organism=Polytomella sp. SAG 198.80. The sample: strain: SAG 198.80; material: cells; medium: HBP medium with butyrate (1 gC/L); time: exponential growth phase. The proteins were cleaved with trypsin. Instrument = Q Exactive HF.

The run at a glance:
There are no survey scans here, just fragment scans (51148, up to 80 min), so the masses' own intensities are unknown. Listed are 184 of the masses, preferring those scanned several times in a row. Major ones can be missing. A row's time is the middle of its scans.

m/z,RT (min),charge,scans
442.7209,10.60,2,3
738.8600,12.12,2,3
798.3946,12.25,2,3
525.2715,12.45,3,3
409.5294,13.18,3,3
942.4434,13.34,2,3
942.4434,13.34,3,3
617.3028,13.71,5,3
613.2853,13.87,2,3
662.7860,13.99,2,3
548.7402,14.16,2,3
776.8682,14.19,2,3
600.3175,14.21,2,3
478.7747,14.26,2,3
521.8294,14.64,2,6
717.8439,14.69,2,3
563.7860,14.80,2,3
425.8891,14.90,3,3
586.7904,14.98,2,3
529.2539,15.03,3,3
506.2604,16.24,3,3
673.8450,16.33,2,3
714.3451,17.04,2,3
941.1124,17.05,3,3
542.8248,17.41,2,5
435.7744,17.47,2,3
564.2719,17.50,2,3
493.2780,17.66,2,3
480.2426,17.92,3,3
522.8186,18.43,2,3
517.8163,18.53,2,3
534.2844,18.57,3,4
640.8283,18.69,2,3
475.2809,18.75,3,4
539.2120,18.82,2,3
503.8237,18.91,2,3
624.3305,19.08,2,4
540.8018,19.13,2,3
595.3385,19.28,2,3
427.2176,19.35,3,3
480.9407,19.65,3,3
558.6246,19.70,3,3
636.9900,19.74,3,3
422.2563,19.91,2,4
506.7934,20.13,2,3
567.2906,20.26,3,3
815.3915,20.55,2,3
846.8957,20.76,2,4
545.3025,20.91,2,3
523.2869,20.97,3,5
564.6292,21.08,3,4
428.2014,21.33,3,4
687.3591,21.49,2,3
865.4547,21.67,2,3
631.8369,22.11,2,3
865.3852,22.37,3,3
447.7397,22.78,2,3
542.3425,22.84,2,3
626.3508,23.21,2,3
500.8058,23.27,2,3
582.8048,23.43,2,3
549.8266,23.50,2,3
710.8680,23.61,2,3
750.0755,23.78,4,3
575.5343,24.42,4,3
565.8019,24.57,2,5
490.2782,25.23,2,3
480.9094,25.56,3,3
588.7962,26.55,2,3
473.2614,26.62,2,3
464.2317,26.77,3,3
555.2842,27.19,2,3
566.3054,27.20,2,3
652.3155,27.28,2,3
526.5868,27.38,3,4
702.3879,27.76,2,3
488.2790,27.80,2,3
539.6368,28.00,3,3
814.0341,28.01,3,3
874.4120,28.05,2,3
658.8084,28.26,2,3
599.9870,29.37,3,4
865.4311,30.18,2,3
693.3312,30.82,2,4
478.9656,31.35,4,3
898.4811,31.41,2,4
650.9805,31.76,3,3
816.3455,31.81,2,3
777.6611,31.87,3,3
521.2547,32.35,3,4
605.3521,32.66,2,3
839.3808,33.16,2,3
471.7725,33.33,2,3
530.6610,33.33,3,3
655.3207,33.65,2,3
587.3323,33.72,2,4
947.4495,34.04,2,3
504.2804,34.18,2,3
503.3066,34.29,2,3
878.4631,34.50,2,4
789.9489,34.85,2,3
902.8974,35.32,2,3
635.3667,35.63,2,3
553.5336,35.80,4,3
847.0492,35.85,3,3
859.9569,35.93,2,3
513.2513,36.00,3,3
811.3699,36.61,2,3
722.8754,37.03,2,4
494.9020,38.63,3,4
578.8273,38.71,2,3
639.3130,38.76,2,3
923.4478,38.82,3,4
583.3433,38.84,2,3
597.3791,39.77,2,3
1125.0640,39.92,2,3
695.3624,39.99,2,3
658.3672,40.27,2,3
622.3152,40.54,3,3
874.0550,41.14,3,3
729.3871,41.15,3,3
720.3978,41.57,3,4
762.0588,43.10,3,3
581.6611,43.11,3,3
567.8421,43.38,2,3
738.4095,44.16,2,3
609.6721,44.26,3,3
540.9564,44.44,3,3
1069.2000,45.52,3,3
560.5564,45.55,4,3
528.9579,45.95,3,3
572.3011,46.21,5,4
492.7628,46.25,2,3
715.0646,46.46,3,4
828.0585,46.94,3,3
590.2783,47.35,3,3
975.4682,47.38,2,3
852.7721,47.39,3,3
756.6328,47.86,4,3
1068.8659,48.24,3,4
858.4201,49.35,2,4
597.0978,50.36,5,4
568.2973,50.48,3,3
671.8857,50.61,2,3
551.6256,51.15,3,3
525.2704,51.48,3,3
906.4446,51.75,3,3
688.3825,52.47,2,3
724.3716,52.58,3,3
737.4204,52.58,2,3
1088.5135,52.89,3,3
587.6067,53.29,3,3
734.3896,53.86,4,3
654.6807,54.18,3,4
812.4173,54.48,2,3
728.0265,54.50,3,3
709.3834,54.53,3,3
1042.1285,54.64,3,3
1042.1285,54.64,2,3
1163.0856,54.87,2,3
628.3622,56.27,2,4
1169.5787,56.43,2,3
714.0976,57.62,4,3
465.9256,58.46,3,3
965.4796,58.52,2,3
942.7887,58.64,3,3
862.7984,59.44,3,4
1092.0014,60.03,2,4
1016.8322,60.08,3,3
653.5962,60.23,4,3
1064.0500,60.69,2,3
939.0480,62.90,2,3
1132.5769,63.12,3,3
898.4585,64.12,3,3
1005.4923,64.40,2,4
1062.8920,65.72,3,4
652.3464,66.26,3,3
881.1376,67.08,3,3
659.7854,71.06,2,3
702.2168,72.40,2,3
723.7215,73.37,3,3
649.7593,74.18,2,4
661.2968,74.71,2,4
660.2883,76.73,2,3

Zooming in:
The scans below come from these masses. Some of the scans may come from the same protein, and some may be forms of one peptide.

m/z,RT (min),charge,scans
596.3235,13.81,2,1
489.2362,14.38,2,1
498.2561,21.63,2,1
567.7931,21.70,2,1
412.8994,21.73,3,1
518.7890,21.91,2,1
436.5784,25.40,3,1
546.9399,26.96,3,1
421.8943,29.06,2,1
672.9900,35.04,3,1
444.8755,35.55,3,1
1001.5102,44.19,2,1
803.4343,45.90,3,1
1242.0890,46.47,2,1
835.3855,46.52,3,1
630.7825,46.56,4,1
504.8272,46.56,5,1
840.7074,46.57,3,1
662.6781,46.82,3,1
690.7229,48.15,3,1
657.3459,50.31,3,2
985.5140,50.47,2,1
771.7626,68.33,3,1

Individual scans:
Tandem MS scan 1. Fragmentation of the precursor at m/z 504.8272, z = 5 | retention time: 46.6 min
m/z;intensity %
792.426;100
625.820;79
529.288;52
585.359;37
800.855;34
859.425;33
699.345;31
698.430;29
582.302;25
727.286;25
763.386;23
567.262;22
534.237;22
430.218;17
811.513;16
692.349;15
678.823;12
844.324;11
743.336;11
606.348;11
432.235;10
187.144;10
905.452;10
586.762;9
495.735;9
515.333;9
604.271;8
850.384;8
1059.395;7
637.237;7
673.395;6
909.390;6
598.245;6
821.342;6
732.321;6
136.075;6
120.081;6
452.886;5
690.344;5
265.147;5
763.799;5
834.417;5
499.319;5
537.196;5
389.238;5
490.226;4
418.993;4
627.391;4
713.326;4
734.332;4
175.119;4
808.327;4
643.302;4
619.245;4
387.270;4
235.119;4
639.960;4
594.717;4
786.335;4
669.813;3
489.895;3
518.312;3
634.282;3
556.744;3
Peak assignments: no ion series assigned
Potential peptides: not identified

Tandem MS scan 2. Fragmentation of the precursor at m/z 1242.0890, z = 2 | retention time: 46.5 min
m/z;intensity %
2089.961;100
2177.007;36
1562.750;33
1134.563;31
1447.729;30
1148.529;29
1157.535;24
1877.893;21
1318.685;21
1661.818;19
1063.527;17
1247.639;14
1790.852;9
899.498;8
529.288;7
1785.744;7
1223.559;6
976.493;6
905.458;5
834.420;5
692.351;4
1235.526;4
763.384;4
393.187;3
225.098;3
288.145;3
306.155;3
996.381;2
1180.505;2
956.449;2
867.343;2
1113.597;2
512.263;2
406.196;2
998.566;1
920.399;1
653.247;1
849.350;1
Peak assignments: y_4 529.288, y_5 +Y 692.351, y_6 +A 763.384, y_7 +A 834.420, y_8 +A 905.458, y_9 +A 976.493, y_10 +S 1063.527, y_11 +A 1134.563, y_12 +I 1247.639, y_13 +A 1318.685, y_14 +E 1447.729, y_15 +D 1562.750, y_16 +V 1661.818, y_18 +SE 1877.893, y_20 +PD 2089.961, y_21 +S 2177.007, y_22²⁺ +H 1157.535, b_3 +APH 306.155, b_4 +S 393.187, b_9 920.399, y_4-NH3 512.263, y_22-H2O²⁺ 1148.529, b_3-H2O 288.145, int HS 225.098
Potential peptides: {"APHSPDSEVDEAIASAAAAYPAWR as its M+1 isotope": "very high"}
From: methylmalonate-semialdehyde dehydrogenase (CoA acylating) (PPAR00522_LOCUS416, A0A7S0UIT6, Polytomella parva)

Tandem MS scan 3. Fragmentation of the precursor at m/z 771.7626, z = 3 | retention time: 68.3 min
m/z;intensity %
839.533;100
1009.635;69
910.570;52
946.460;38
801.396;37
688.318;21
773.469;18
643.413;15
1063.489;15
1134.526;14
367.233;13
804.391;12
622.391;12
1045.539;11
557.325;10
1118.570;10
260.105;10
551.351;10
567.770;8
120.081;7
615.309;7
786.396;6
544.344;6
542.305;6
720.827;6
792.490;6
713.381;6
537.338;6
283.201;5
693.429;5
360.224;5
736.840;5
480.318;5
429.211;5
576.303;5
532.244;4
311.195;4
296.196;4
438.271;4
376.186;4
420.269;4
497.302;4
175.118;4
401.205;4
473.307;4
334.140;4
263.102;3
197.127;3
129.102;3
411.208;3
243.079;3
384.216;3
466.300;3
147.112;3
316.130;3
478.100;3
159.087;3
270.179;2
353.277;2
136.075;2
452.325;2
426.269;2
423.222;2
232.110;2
Peak assignments: y_1 +K 147.112, y_4 +AAA 360.224, y_5 +I 473.307, y_6 +A 544.344, y_7 +V 643.413, y_9 +PV 839.533, y_9²⁺ 420.269, y_10 +A 910.570, y_11 +V 1009.635, b_2 +VC(cam) 260.105, b_6 688.318, b_7 +L 801.396, b_9 +FD 1063.489, b_10 +A 1134.526, y_1-H2O 129.102, a_2 232.110, int PV 197.127, int FD 263.102, int AVV 270.179, int PVV 296.196, int PMS 316.130, int FDA 334.140, int VVAP 367.233, int LFD 376.186, int PVVAI 480.318, int PVVAIA 551.351, Imm-F 120.081
Potential peptides: {"VC(cam)PMSLLFDAAVVAPVVAIAAAK": "very high"}
From: Nitroreductase domain-containing protein (PPAR00522_LOCUS21423, A0A7S0VSV4, Polytomella parva)

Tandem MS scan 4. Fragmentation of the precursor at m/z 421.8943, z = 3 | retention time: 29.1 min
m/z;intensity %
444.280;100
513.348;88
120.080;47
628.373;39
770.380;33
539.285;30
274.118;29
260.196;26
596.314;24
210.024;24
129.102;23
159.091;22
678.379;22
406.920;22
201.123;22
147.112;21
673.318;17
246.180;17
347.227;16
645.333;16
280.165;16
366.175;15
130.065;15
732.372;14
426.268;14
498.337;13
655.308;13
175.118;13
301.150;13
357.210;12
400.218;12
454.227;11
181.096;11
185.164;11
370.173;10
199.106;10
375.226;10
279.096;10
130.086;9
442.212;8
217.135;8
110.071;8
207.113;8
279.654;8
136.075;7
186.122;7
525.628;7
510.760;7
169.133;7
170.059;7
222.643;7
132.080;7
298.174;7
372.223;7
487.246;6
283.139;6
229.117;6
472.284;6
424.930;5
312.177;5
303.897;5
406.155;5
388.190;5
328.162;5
Peak assignments: y_1 +K 147.112, y_2 +V 246.180, y_3 +T 347.227, y_4 +P 444.280, y_4²⁺ 222.643, y_6 +SF 678.379, b_2 +GK 186.122, b_3 +D 301.150, b_4 +V 400.218, y_1-H2O 129.102, y_1-NH3 130.086, y_4-H2O 426.268, b_3-H2O 283.139, b_6-H2O²⁺ 328.162, a_4 372.223, int PTV-H2O 280.165, int PTV 298.174, Imm-F 120.080, Imm-W 159.091
Potential peptides: {"GKDVWSFPTVK": "very high"}
From: Ribosomal protein L46 N-terminal domain-containing protein (PPAR00522_LOCUS7739, A0A7S0YE10, Polytomella parva)

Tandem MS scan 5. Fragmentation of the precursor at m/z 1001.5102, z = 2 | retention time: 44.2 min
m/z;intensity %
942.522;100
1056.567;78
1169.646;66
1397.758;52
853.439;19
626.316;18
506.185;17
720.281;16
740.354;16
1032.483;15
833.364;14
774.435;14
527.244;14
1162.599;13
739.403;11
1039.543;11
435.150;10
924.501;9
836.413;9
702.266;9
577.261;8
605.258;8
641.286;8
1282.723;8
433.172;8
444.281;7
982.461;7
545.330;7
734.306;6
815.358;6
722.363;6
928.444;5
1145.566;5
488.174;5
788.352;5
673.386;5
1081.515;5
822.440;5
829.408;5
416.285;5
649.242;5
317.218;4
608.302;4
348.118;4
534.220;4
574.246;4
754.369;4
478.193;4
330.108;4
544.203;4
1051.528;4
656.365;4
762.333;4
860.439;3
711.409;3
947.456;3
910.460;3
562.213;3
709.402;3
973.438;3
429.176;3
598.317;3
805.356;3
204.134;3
Peak assignments: y_2 +GK 204.134, y_3 +L 317.218, y_4 +V 416.285, y_5 +E 545.330, y_6 +Q 673.386, y_7 +T 774.435, y_9 +PA 942.522, y_10 +N 1056.567, y_11 +I 1169.646, y_12 +I 1282.723, y_13 +D 1397.758, b_4 506.185, b_5 +V 605.258, b_6 +D 720.281, b_7 +I 833.364, y_6-NH3 656.365, y_10-NH3 1039.543, b_4-H2O 488.174, b_6-H2O 702.266, b_7-H2O 815.358, b_8-H2O 928.444, a_4 478.193, a_5 577.261, int EW(diox)-H2O 330.108, int EW(diox) 348.118, int W(diox)VD 433.172, int SEW(diox) 435.150, int PATQE 527.244, int SEW(diox)V 534.220, int EW(diox)VD 562.213, int PATQEV 626.316
Potential peptides: {"ASEW(diox)VDIINPATQEVLGK": "high"}
From: methylmalonate-semialdehyde dehydrogenase (CoA acylating) (PPAR00522_LOCUS416, A0A7S0UIT6, Polytomella parva)

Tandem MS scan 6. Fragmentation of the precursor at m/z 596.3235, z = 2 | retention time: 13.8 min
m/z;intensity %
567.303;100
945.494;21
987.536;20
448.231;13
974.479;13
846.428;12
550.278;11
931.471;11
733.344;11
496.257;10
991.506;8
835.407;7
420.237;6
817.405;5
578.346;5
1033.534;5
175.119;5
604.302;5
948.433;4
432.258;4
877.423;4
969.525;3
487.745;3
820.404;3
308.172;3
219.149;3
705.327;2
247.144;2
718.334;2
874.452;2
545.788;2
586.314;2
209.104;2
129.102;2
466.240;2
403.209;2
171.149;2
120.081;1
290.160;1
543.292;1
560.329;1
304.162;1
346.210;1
Peak assignments: y_3 +ERK 432.258, y_5 +GD 604.302, y_6 +E 733.344, y_7 +I 846.428, y_8 +V 945.494, b_2 +FV 247.144, b_3 +V 346.210, y_1-H2O 129.102, a_2 219.149, Imm-F 120.081
Potential peptides: {"FVVIEGDERK": "very high"}
From: Nitroreductase domain-containing protein (PPAR00522_LOCUS21423, A0A7S0VSV4, Polytomella parva)

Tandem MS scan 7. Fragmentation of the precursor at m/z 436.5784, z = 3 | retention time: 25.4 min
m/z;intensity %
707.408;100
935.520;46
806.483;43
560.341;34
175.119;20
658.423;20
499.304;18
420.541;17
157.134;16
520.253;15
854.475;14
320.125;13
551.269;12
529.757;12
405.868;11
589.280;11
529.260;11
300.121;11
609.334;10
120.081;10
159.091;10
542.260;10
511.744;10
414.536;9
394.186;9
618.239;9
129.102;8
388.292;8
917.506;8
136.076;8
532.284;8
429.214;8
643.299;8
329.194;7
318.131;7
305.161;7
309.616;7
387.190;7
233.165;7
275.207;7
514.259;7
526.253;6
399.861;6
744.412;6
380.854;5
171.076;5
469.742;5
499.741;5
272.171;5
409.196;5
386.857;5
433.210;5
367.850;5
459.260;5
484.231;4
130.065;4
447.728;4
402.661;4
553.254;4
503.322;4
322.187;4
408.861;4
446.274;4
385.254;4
Peak assignments: y_2 +KK 275.207, y_3 +L 388.292, y_4 +D 503.322, y_5 +G 560.341, y_6 +F 707.408, y_7 +V 806.483, y_8 +E 935.520, y_1-H2O 129.102, y_8-H2O 917.506, y_8-H2O²⁺ 459.260, a_2 157.134, int STE-H2O 300.121, int STE 318.131, int FGD 320.125, int EVFG 433.210, Imm-F 120.081
Potential peptides: {"ALSTEVFGDLKK": "very high"}
From: methylmalonate-semialdehyde dehydrogenase (CoA acylating) (PPAR00522_LOCUS416, A0A7S0UIT6, Polytomella parva)

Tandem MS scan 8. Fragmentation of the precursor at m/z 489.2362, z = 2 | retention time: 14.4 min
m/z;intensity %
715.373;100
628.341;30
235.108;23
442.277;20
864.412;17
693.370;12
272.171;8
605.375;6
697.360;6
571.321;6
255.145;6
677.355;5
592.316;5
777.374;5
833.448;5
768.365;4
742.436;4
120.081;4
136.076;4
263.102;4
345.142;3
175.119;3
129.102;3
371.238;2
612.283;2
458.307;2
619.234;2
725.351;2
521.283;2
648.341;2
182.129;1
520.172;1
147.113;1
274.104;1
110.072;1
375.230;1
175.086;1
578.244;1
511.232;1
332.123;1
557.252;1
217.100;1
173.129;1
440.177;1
Peak assignments: y_1 +R 175.119, y_2 +P 272.171, y_3 +V 371.238, y_4 +A 442.277, y_5 +E 571.321, y_6 +G 628.341, y_7 +S 715.373, b_2 +DF 263.102, y_2-NH3 255.145, y_7-H2O 697.360, b_3-H2O 332.123, a_2 235.108, int SGE 274.104, int SGEA 345.142, Imm-F 120.081
Potential peptides: {"DFSGEAVPR": "very high"}
From: Nitroreductase domain-containing protein (PPAR00522_LOCUS21423, A0A7S0VSV4, Polytomella parva)

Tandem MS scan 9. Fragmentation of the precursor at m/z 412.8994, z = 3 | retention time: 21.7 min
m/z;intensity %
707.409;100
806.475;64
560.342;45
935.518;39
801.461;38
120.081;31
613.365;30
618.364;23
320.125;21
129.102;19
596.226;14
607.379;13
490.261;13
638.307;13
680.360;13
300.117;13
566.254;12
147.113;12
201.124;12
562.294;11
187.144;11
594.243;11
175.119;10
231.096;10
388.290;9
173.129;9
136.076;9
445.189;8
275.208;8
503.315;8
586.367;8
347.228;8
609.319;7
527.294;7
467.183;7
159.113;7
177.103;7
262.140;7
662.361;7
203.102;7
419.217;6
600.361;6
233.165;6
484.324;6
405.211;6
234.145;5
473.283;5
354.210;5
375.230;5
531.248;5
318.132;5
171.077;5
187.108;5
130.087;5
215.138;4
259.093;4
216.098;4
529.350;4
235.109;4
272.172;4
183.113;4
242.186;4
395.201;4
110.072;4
Relative to scan 7, this peptide measures about 71.04 Da lighter. The peaks in common include that scan's y_2, y_3, y_4, y_5, y_6, y_7 and y_8.
Peak assignments: y_1 +K 147.113, y_2 +K 275.208, y_3 +L 388.290, y_4 +D 503.315, y_5 +G 560.342, y_6 +F 707.409, y_6²⁺ 354.210, y_7 +V 806.475, y_8 +E 935.518, y_10²⁺ +ST 562.294, b_2 +LS 201.124, y_1-H2O 129.102, y_1-NH3 130.087, b_2-H2O 183.113, a_2 173.129, int TE-CO 203.102, int TE 231.096, int LK 242.186, int STE-H2O 300.117, int STE 318.132, int FGD 320.125, Imm-F 120.081
Potential peptides: {"LSTEVFGDLKK": "very high"}
From: methylmalonate-semialdehyde dehydrogenase (CoA acylating) (PPAR00522_LOCUS416, A0A7S0UIT6, Polytomella parva)

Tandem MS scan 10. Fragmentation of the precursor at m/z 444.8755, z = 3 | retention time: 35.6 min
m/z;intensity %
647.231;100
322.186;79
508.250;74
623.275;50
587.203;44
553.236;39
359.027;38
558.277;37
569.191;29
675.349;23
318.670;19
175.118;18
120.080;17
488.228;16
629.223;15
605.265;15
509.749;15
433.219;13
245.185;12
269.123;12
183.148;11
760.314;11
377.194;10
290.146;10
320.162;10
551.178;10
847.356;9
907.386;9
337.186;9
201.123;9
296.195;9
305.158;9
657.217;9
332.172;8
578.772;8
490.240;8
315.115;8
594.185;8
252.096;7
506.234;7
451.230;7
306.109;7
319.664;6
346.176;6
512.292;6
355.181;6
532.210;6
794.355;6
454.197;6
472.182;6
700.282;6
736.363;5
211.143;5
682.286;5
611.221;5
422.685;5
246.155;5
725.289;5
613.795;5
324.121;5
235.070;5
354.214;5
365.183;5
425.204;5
Peak assignments: y_1 +R 175.118, y_2 +F 322.186, y_3 +E 451.230, y_4 +G 508.250, y_5 +D(al) 647.231, y_5²⁺ 324.121, y_6 +I 760.314, y_7 +F 907.386, y_7²⁺ 454.197, y_2-NH3 305.158, y_3-H2O 433.219, y_4-H2O 490.240, y_5-H2O 629.223, y_5-H2O²⁺ 315.115, Imm-F 120.080
Potential peptides: {"NTPIFIDGEFR plus an aluminium ion in place of three protons (+23.958 Da), site not determined": "high"}
From: methylmalonate-semialdehyde dehydrogenase (CoA acylating) (PPAR00522_LOCUS416, A0A7S0UIT6, Polytomella parva)

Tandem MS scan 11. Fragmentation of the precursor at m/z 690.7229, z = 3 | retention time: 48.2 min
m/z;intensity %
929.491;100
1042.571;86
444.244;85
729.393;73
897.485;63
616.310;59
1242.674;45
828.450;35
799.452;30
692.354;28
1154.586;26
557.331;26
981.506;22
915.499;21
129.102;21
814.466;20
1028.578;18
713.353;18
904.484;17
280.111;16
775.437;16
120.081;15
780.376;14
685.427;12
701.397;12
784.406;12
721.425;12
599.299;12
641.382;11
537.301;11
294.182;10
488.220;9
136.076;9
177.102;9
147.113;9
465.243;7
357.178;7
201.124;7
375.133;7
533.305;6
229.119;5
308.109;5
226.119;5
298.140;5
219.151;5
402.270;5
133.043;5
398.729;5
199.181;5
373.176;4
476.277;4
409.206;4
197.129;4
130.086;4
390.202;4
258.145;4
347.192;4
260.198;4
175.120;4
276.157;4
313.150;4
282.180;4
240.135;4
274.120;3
Peak assignments: y_1 +K 147.113, y_2 +E 276.157, y_3 +A 347.192, y_4 +P 444.244, y_5 +L 557.331, y_6 +K 685.427, y_7 +E 814.466, y_8 +D 929.491, y_8²⁺ 465.243, y_9 +I 1042.571, y_11 +SL 1242.674, b_5 616.310, b_6 +I 729.393, b_7 +V 828.450, b_8 +S 915.499, b_9 +L 1028.578, y_1-H2O 129.102, y_1-NH3 130.086, y_2-H2O 258.145, y_7-H2O²⁺ 398.729, b_8-H2O 897.485, a_6 701.397, int SL 201.124, int ID 229.119, int LPA 282.180, int PAE 298.140, int ENL 357.178, int MEN 375.133, int MENL 488.220
Potential peptides: {"KMENLIVSLIDEKLPAEK": "very high"}
From: Nitroreductase domain-containing protein (PPAR00522_LOCUS21423, A0A7S0VSV4, Polytomella parva)

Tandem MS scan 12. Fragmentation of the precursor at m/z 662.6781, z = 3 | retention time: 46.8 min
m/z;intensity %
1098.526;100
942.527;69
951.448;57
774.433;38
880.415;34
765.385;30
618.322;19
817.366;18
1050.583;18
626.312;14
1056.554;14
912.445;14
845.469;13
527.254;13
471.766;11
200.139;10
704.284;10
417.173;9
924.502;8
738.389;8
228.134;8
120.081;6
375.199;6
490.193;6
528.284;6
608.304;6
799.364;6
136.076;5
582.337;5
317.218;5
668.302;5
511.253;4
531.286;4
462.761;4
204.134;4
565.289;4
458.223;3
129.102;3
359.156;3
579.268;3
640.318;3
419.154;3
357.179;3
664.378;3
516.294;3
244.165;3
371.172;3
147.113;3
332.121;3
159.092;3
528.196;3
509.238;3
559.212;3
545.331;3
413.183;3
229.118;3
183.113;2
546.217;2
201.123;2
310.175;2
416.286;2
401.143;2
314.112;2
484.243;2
Against scan 5, this peptide measures about 15.99 Da lighter. Shared peaks include that scan's y_2, y_3, y_4, y_5, y_7, y_9 and y_10. Moved by the same mass: that scan's b_4 to 490.193, b_6 to 704.284, b_7 to 817.366.
Peak assignments: y_1 +K 147.113, y_2 +G 204.134, y_3 +L 317.218, y_4 +V 416.286, y_5 +E 545.331, y_7 +TQ 774.433, y_8 +A 845.469, y_9 +P 942.527, y_9²⁺ 471.766, y_10 +N 1056.554, b_4 490.193, b_6 +VD 704.284, b_7 +I 817.366, y_1-H2O 129.102, y_9-H2O 924.502, y_9-H2O²⁺ 462.761, b_7-H2O 799.364, b_8-H2O 912.445, int QEV 357.179, int TQE 359.156, int SEW(ox)-H2O 401.143, int W(ox)VD 417.173, int SEW(ox) 419.154, int TQEV 458.223, int EW(ox)VD 546.217, int PATQEV 626.312, Imm-W 159.092
Potential peptides: {"ASEW(ox)VDIINPATQEVLGK": "moderate"}
From: methylmalonate-semialdehyde dehydrogenase (CoA acylating) (PPAR00522_LOCUS416, A0A7S0UIT6, Polytomella parva), if the peptide is right

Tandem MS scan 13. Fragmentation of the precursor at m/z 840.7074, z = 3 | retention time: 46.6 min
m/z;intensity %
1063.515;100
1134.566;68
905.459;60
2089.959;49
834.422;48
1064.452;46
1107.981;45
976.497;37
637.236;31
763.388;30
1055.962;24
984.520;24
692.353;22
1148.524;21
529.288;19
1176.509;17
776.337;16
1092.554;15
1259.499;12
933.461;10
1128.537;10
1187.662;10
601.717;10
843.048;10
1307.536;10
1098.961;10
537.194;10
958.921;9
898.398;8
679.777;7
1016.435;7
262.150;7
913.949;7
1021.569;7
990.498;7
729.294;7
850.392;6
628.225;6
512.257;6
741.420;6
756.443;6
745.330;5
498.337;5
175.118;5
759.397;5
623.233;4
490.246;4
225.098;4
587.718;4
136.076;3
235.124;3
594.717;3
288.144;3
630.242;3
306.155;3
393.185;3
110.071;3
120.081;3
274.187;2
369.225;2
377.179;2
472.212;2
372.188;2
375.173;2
Peak assignments: y_1 +R 175.118, y_4 +PAW 529.288, y_5 +Y 692.353, y_6 +A 763.388, y_7 +A 834.422, y_8 +A 905.459, y_9 +A 976.497, y_11 +AS 1134.566, y_16²⁺ 850.392, y_21²⁺ 1107.981, y_22²⁺ +H 1176.509, b_3 +APH 306.155, b_4 +S 393.185, b_5 +P 490.246, b_10²⁺ 537.194, b_11²⁺ +E 601.717, b_12²⁺ +A 637.236, b_14²⁺ +IA 729.294, y_4-NH3 512.257, y_20-NH3²⁺ 1055.962, b_3-H2O 288.144, b_4-H2O 375.173, b_12-H2O²⁺ 628.225, int HS 225.098, int AAAY 377.179, Imm-H 110.071, Imm-Y 136.076
Potential peptides: {"APHSPDSEVDEAIASAAAAYPAWR with a calcium ion in place of two protons (+37.947 Da) (unlocalised)": "high"}
From: methylmalonate-semialdehyde dehydrogenase (CoA acylating) (PPAR00522_LOCUS416, A0A7S0UIT6, Polytomella parva)

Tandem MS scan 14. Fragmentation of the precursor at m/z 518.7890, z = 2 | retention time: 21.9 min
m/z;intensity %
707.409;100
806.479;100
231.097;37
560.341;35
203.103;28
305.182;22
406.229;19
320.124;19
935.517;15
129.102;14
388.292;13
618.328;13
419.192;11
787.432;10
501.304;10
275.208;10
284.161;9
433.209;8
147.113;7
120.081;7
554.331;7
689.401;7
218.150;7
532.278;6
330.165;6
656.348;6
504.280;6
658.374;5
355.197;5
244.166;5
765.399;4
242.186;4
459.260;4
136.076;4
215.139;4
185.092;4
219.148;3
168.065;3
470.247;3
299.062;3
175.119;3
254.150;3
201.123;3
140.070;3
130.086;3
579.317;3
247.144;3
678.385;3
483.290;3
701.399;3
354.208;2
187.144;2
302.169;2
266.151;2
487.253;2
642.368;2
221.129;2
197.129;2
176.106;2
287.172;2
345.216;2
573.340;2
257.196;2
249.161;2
Relative to scan 9, the neutral mass is about 200.11 Da lighter. Shared peaks include scan 9's y_1, y_2, y_3, y_5, y_6, y_6²⁺, y_7 and y_8.
Peak assignments: y_1 +K 147.113, y_2 +K 275.208, y_3 +L 388.292, y_5 +GD 560.341, y_6 +F 707.409, y_6²⁺ 354.208, y_7 +V 806.479, y_8 +E 935.517, b_2 +TE 231.097, b_3 +V 330.165, y_1-H2O 129.102, y_1-NH3 130.086, y_2-H2O 257.196, y_6-H2O 689.401, y_8-H2O²⁺ 459.260, a_2 203.103, a_3 302.169, int VF-CO 219.148, int LK 242.186, int VF 247.144, int FGD 320.124, int VFGD 419.192, int EVFG 433.209, Imm-F 120.081
Potential peptides: {"TEVFGDLKK": "very high"}
From: methylmalonate-semialdehyde dehydrogenase (CoA acylating) (PPAR00522_LOCUS416, A0A7S0UIT6, Polytomella parva)

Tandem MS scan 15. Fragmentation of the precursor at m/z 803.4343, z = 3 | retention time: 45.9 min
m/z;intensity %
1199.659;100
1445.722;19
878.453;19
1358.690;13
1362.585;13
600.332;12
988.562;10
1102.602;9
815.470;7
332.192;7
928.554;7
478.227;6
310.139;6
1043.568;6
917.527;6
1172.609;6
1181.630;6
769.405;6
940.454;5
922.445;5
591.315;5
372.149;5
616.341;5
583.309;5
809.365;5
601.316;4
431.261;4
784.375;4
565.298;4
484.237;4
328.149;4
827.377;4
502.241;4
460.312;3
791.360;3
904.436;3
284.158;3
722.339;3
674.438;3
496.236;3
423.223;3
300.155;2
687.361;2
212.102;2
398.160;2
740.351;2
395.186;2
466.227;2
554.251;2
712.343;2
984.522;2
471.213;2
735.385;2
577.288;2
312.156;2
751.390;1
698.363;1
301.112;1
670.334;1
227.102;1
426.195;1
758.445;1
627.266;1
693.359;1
Peak assignments: y_4 460.312, y_6 +TL 674.438, y_8 +DQ 917.527, y_9 +A 988.562, y_10 +N 1102.602, y_11 +P 1199.659, y_11²⁺ 600.332, b_5 502.241, b_6 +V 601.316, b_7 +P 698.363, b_8 +A 769.405, y_11-H2O 1181.630, b_3-H2O 284.158, b_5-H2O 484.237, b_6-H2O 583.309, b_8-H2O 751.390, int PN 212.102, int PE 227.102, int VAE 300.155, int NAD 301.112, int PET-H2O 310.139, int PET 328.149, int PAPET 496.236, int PNADQT 627.266
Potential peptides: {"TTVAEVPAPETIPNADQTLSLIK": "high"}
From: Nitroreductase domain-containing protein (PPAR00522_LOCUS21423, A0A7S0VSV4, Polytomella parva)

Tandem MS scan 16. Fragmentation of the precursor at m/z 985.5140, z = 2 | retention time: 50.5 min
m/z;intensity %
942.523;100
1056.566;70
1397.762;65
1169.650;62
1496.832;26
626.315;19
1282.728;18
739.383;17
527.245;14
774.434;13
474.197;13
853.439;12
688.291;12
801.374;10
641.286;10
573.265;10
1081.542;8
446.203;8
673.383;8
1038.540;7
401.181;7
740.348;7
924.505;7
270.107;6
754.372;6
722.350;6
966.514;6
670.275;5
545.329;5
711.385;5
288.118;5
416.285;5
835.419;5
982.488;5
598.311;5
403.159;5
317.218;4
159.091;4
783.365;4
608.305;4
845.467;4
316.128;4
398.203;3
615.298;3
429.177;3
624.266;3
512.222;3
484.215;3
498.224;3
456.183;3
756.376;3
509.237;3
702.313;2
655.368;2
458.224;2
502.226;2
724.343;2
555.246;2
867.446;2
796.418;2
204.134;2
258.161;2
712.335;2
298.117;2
Relative to scan 5, this peptide measures about 31.99 Da lighter. Recurring here: that scan's y_5, y_6, y_7, y_9, y_10, y_11, y_12 and y_13. Moved by the same mass: scan 5's b_4 to 474.197, b_5 to 573.265, b_6 to 688.291, b_7 to 801.374.
Peak assignments: y_2 +GK 204.134, y_3 +L 317.218, y_4 +V 416.285, y_5 +E 545.329, y_6 +Q 673.383, y_7 +T 774.434, y_8 +A 845.467, y_9 +P 942.523, y_10 +N 1056.566, y_11 +I 1169.650, y_12 +I 1282.728, y_13 +D 1397.762, y_14 +V 1496.832, b_3 +ASE 288.118, b_4 +W 474.197, b_5 +V 573.265, b_6 +D 688.291, b_7 +I 801.374, y_9-H2O 924.505, b_3-H2O 270.107, b_4-H2O 456.183, b_6-H2O 670.275, b_7-H2O 783.365, a_4 446.203, int EW-H2O 298.117, int EW 316.128, int PATQ 398.203, int WVD 401.181, int SEW 403.159, int TQEV 458.224, int SEWV 502.226, int PATQE 527.245, int PATQEV 626.315, Imm-W 159.091
Potential peptides: {"ASEWVDIINPATQEVLGK": "very high"}
From: methylmalonate-semialdehyde dehydrogenase (CoA acylating) (PPAR00522_LOCUS416, A0A7S0UIT6, Polytomella parva)

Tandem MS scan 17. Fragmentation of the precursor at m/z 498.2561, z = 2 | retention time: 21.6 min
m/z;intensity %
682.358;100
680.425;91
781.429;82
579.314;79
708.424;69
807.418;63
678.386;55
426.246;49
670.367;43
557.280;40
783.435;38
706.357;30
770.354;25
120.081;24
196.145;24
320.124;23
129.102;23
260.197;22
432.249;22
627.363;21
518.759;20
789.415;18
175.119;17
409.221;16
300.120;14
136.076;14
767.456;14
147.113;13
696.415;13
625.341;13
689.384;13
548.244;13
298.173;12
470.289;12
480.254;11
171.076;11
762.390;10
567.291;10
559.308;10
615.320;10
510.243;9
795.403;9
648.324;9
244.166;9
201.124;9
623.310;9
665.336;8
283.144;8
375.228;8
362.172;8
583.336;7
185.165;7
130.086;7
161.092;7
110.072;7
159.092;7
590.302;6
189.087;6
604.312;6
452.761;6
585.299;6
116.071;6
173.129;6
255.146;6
Peak assignments: y_1 +K 147.113, y_2 +L 260.197, y_3 +D 375.228, y_4 +G 432.249, y_5 +F 579.314, y_6 +V 678.386, y_7 +E 807.418, b_2 +ST 189.087, y_1-H2O 129.102, y_1-NH3 130.086, y_7-H2O 789.415, b_2-H2O 171.076, b_3-H2O 300.120, a_2 161.092, int FGD 320.124, Imm-F 120.081
Potential peptides: {"STEVFGDLK": "very high"}
From: methylmalonate-semialdehyde dehydrogenase (CoA acylating) (PPAR00522_LOCUS416, A0A7S0UIT6, Polytomella parva)

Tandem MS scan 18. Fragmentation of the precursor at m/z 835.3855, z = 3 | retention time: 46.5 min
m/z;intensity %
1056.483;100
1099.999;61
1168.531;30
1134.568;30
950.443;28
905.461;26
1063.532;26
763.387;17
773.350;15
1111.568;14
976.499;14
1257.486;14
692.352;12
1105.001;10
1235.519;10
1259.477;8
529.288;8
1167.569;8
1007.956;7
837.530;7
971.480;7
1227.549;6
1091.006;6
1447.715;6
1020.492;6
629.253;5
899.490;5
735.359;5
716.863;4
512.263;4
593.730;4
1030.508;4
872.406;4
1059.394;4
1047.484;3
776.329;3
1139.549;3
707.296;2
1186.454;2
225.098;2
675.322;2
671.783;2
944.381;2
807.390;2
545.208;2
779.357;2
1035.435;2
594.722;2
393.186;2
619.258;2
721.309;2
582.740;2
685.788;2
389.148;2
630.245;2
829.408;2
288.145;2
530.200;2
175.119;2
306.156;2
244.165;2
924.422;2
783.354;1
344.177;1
Relative to scan 13, the neutral mass is about 15.97 Da lighter. The peaks in common include that scan's b_4, y_1, y_4, y_5, y_6, y_8, y_9 and y_11. Moved by the same mass, divided by the ion's charge: scan 13's b_11²⁺ to 593.730, b_12²⁺ to 629.253, b_14²⁺ to 721.309, y_21²⁺ to 1099.999, y_22²⁺ to 1168.531.
Peak assignments: y_1 +R 175.119, y_4 +PAW 529.288, y_5 +Y 692.352, y_6 +A 763.387, y_8 +AA 905.461, y_9 +A 976.499, y_10 +S 1063.532, y_11 +A 1134.568, y_14²⁺ +E(na)AI 735.359, y_18²⁺ 950.443, y_19²⁺ +D 1007.956, y_20²⁺ +P 1056.483, y_21²⁺ +S 1099.999, y_22²⁺ +H 1168.531, y_22³⁺ 779.357, b_3 +APH 306.156, b_4 +S 393.186, b_10 1035.435, b_11 +E(na) 1186.454, b_11²⁺ 593.730, b_12 +A 1257.486, b_12²⁺ 629.253, b_13²⁺ +I 685.788, b_14²⁺ +A 721.309, y_4-NH3 512.263, y_5-NH3 675.322, y_20-H2O²⁺ 1047.484, b_3-H2O 288.145, int HS 225.098
Potential peptides: {"APHSPDSEVDEAIASAAAAYPAWR and a sodium ion in place of a proton (+21.982 Da), position not fixed by the fragments": "high"}
From: methylmalonate-semialdehyde dehydrogenase (CoA acylating) (PPAR00522_LOCUS416, A0A7S0UIT6, Polytomella parva)

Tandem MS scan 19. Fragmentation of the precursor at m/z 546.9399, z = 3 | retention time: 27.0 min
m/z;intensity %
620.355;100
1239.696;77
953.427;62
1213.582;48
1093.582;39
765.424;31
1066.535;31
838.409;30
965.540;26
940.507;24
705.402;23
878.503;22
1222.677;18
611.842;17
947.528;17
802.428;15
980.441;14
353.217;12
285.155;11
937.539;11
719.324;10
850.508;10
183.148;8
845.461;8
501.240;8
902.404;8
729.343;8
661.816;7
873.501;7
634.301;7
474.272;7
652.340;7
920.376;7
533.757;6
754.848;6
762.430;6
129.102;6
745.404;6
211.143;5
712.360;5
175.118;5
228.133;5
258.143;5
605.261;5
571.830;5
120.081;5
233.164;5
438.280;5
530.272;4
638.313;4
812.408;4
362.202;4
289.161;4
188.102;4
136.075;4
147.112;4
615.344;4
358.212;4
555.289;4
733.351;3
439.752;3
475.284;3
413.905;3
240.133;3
Peak assignments: y_1 +K 147.112, y_5 652.340, y_7 +GE 838.409, y_8 +D 953.427, y_9²⁺ +I 533.757, y_10 +F 1213.582, y_12²⁺ +PI 712.360, y_1-H2O 129.102, b_5-H2O 555.289, a_2 188.102, a_3 285.155, int PIF 358.212, Imm-F 120.081
Potential peptides: {"NTPIFIDGEFRDSK": "very high"}
From: methylmalonate-semialdehyde dehydrogenase (CoA acylating) (PPAR00522_LOCUS416, A0A7S0UIT6, Polytomella parva)

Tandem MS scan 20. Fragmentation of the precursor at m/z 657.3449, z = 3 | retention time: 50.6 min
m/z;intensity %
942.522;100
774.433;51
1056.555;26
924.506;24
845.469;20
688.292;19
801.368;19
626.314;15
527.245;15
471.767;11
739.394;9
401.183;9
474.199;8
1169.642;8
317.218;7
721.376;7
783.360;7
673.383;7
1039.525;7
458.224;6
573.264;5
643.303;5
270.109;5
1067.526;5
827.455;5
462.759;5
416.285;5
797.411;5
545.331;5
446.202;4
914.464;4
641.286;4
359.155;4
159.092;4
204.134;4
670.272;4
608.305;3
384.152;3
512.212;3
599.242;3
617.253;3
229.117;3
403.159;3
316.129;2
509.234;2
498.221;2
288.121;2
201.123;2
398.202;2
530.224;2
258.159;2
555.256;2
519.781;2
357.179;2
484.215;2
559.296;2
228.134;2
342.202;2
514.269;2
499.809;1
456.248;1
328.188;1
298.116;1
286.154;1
The same neutral mass as scan 16, in a different charge state and at about the same time. The peaks in common include that scan's y_4, y_5, y_6, y_7, y_8, y_9, y_10 and y_11.
Peak assignments: y_2 +GK 204.134, y_3 +L 317.218, y_4 +V 416.285, y_5 +E 545.331, y_6 +Q 673.383, y_7 +T 774.433, y_8 +A 845.469, y_9 +P 942.522, y_9²⁺ 471.767, y_10 +N 1056.555, y_11 +I 1169.642, b_3 +ASE 288.121, b_4 +W 474.199, b_5 +V 573.264, b_6 +D 688.292, b_7 +I 801.368, b_8 +I 914.464, y_6-H2O²⁺ 328.188, y_8-H2O 827.455, y_9-H2O 924.506, y_9-H2O²⁺ 462.759, y_10-NH3 1039.525, y_10-H2O²⁺ 519.781, b_3-H2O 270.109, b_5-H2O 555.256, b_6-H2O 670.272, b_7-H2O 783.360, a_4 446.202, int DI-CO 201.123, int IN 228.134, int DI 229.117, int WV-CO 258.159, int WV 286.154, int EW-H2O 298.116, int EW 316.129, int DII 342.202, int QEV 357.179, int TQE 359.155, int PATQ 398.202, int WVD 401.183, int SEW 403.159, int TQEV 458.224, int PATQE 527.245, int EWVD 530.224, int PATQEV 626.314, Imm-W 159.092
Potential peptides: {"ASEWVDIINPATQEVLGK": "very high"}
From: methylmalonate-semialdehyde dehydrogenase (CoA acylating) (PPAR00522_LOCUS416, A0A7S0UIT6, Polytomella parva)

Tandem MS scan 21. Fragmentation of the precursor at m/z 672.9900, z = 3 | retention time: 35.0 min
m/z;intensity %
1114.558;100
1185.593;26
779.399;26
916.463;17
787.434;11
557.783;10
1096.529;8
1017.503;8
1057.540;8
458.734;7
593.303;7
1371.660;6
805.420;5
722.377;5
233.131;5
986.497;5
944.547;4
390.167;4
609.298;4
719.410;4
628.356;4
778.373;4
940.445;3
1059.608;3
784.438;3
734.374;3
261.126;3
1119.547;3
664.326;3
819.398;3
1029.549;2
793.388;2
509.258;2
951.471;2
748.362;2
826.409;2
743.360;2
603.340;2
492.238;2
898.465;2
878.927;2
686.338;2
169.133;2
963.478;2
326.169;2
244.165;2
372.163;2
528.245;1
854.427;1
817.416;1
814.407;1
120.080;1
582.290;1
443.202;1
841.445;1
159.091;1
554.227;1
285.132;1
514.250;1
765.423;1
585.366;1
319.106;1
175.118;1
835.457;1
Peak assignments: y_1 +R 175.118, y_5 609.298, y_6 +L 722.377, y_7 +G 779.399, y_8 +H 916.463, y_8²⁺ 458.734, y_9 +T 1017.503, y_9²⁺ 509.258, y_10 +P 1114.558, y_10²⁺ 557.783, y_11 +A 1185.593, y_11²⁺ 593.303, y_12 +W 1371.660, y_12²⁺ 686.338, y_13²⁺ +N 743.360, y_15²⁺ +AA 814.407, y_16²⁺ +E 878.927, b_2 +M(ox)L 261.126, b_3 +E 390.167, b_14²⁺ 748.362, y_8-H2O 898.465, b_3-CH4SO 326.169, b_3-H2O 372.163, b_4-H2O 443.202, b_6-CH4SO 582.290, a_2 233.131, Imm-F 120.080, Imm-W 159.091
Potential peptides: {"M(ox)LEAANWAPTHGLSEAFR": "very high"}
From: Nitroreductase domain-containing protein (PPAR00522_LOCUS21423, A0A7S0VSV4, Polytomella parva)

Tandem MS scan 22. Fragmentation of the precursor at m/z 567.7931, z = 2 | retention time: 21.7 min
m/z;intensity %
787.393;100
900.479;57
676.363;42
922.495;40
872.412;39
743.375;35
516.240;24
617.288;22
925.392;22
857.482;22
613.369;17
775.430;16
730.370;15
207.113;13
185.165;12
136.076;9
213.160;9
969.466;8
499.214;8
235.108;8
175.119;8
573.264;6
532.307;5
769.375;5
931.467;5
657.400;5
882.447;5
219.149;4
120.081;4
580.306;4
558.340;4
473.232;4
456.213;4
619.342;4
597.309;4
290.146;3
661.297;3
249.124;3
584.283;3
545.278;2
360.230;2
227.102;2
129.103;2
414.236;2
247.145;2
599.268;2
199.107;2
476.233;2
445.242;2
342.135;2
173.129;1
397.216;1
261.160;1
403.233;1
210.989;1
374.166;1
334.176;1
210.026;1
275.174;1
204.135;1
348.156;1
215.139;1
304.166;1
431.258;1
Peak assignments: y_1 +R 175.119, y_2 +D 290.146, y_4 +PE 516.240, y_5 +T 617.288, y_6 +L 730.370, y_7 +G 787.393, y_8 +L 900.479, b_2 +AY 235.108, b_6 619.342, y_4-NH3 499.214, a_2 207.113, int TP 199.107, int LT 215.139, int PE 227.102, int YLG 334.176, Imm-Y 136.076
Potential peptides: {"AYLGLTPEDR": "very high"}
From: Nitroreductase domain-containing protein (PPAR00522_LOCUS21423, A0A7S0VSV4, Polytomella parva)

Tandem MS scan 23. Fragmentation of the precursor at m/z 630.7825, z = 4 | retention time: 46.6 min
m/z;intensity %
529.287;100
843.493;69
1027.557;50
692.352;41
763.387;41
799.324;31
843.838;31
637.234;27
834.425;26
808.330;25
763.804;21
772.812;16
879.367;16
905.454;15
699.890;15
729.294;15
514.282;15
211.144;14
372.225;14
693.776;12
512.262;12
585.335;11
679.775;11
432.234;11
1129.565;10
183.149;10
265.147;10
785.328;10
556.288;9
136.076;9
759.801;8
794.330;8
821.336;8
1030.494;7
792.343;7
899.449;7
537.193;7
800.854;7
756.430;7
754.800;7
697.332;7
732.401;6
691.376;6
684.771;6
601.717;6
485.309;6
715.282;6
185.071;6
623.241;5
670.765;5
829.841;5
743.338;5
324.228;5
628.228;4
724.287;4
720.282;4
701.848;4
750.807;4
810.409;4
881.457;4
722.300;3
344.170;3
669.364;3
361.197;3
Same neutral mass as scan 13, at another charge and at about the same time. Shared peaks include scan 13's b_11²⁺, b_12²⁺, b_14²⁺, y_4, y_5, y_6, y_7 and y_8.
Peak assignments: y_2 +WR 361.197, y_3 +A 432.234, y_4 +P 529.287, y_4²⁺ 265.147, y_5 +Y 692.352, y_6 +A 763.387, y_7 +A 834.425, y_8 +A 905.454, y_15²⁺ 800.854, b_8 821.336, b_10²⁺ +VD(ca) 537.193, b_11²⁺ +E 601.717, b_12²⁺ +A 637.234, b_13²⁺ +I 693.776, b_14²⁺ +A 729.294, b_15²⁺ +S 772.812, b_16²⁺ +A 808.330, b_18²⁺ +AA 879.367, y_2-NH3 344.170, y_4-NH3 512.262, y_15-NH3²⁺ 792.343, b_12-H2O²⁺ 628.228, b_13-H2O²⁺ 684.771, b_14-H2O²⁺ 720.282, b_15-H2O²⁺ 763.804, b_16-H2O²⁺ 799.324, Imm-Y 136.076
Potential peptides: {"APHSPDSEVDEAIASAAAAYPAWR + a calcium ion in place of two protons (+37.947 Da) (site open)": "high"}
From: methylmalonate-semialdehyde dehydrogenase (CoA acylating) (PPAR00522_LOCUS416, A0A7S0UIT6, Polytomella parva)

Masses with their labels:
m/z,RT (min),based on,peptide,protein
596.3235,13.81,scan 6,FVVIEGDERK,Nitroreductase domain-containing protein (A0A7S0VSV4)
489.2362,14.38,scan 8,DFSGEAVPR,Nitroreductase domain-containing protein (A0A7S0VSV4)
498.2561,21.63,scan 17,STEVFGDLK,methylmalonate-semialdehyde dehydrogenase (CoA acylating) (A0A7S0UIT6)
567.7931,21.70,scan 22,AYLGLTPEDR,Nitroreductase domain-containing protein (A0A7S0VSV4)
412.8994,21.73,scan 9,LSTEVFGDLKK,methylmalonate-semialdehyde dehydrogenase (CoA acylating) (A0A7S0UIT6)
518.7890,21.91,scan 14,TEVFGDLKK,methylmalonate-semialdehyde dehydrogenase (CoA acylating) (A0A7S0UIT6)
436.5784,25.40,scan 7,ALSTEVFGDLKK,methylmalonate-semialdehyde dehydrogenase (CoA acylating) (A0A7S0UIT6)
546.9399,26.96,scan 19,NTPIFIDGEFRDSK,methylmalonate-semialdehyde dehydrogenase (CoA acylating) (A0A7S0UIT6)
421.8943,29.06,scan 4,GKDVWSFPTVK,Ribosomal protein L46 N-terminal domain-containing protein (A0A7S0YE10)
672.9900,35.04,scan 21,M(ox)LEAANWAPTHGLSEAFR,Nitroreductase domain-containing protein (A0A7S0VSV4)
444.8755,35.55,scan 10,"NTPIFIDGEFR plus an aluminium ion in place of three protons (+23.958 Da), site not determined",methylmalonate-semialdehyde dehydrogenase (CoA acylating) (A0A7S0UIT6)
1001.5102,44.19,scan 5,ASEW(diox)VDIINPATQEVLGK,methylmalonate-semialdehyde dehydrogenase (CoA acylating) (A0A7S0UIT6)
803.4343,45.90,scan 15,TTVAEVPAPETIPNADQTLSLIK,Nitroreductase domain-containing protein (A0A7S0VSV4)
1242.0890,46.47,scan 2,APHSPDSEVDEAIASAAAAYPAWR as its M+1 isotope,methylmalonate-semialdehyde dehydrogenase (CoA acylating) (A0A7S0UIT6)
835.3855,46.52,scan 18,"APHSPDSEVDEAIASAAAAYPAWR and a sodium ion in place of a proton (+21.982 Da), position not fixed by the fragments",methylmalonate-semialdehyde dehydrogenase (CoA acylating) (A0A7S0UIT6)
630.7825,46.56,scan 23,"APHSPDSEVDEAIASAAAAYPAWR, carrying a calcium ion in place of two protons (+37.947 Da) at an undetermined site",methylmalonate-semialdehyde dehydrogenase (CoA acylating) (A0A7S0UIT6)
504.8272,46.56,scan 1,no label,-
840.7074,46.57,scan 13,APHSPDSEVDEAIASAAAAYPAWR with a calcium ion in place of two protons (+37.947 Da) (unlocalised),methylmalonate-semialdehyde dehydrogenase (CoA acylating) (A0A7S0UIT6)
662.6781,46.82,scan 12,ASEW(ox)VDIINPATQEVLGK (uncertain),"methylmalonate-semialdehyde dehydrogenase (CoA acylating) (A0A7S0UIT6), if the peptide is right"
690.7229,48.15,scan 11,KMENLIVSLIDEKLPAEK,Nitroreductase domain-containing protein (A0A7S0VSV4)
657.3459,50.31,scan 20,ASEWVDIINPATQEVLGK,methylmalonate-semialdehyde dehydrogenase (CoA acylating) (A0A7S0UIT6)
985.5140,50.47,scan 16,ASEWVDIINPATQEVLGK,methylmalonate-semialdehyde dehydrogenase (CoA acylating) (A0A7S0UIT6)
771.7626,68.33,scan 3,VC(cam)PMSLLFDAAVVAPVVAIAAAK,Nitroreductase domain-containing protein (A0A7S0VSV4)

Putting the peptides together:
- Scans 2, 5, 7, 9, 10, 13, 14, 16, 17, 18, 19, 20 and 23: 8 peptides of methylmalonate-semialdehyde dehydrogenase (CoA acylating) (PPAR00522_LOCUS416, A0A7S0UIT6, Polytomella parva). These scans cover residues 27-38 and 41-96 of its 574 residues. Scan 12 may belong here too.
- Scans 3, 6, 8, 11, 15, 21 and 22: 7 peptides of Nitroreductase domain-containing protein (PPAR00522_LOCUS21423, A0A7S0VSV4, Polytomella parva). These scans cover residues 2-24, 76-98, 107-115, 121-166 and 247-256 of its 287 residues.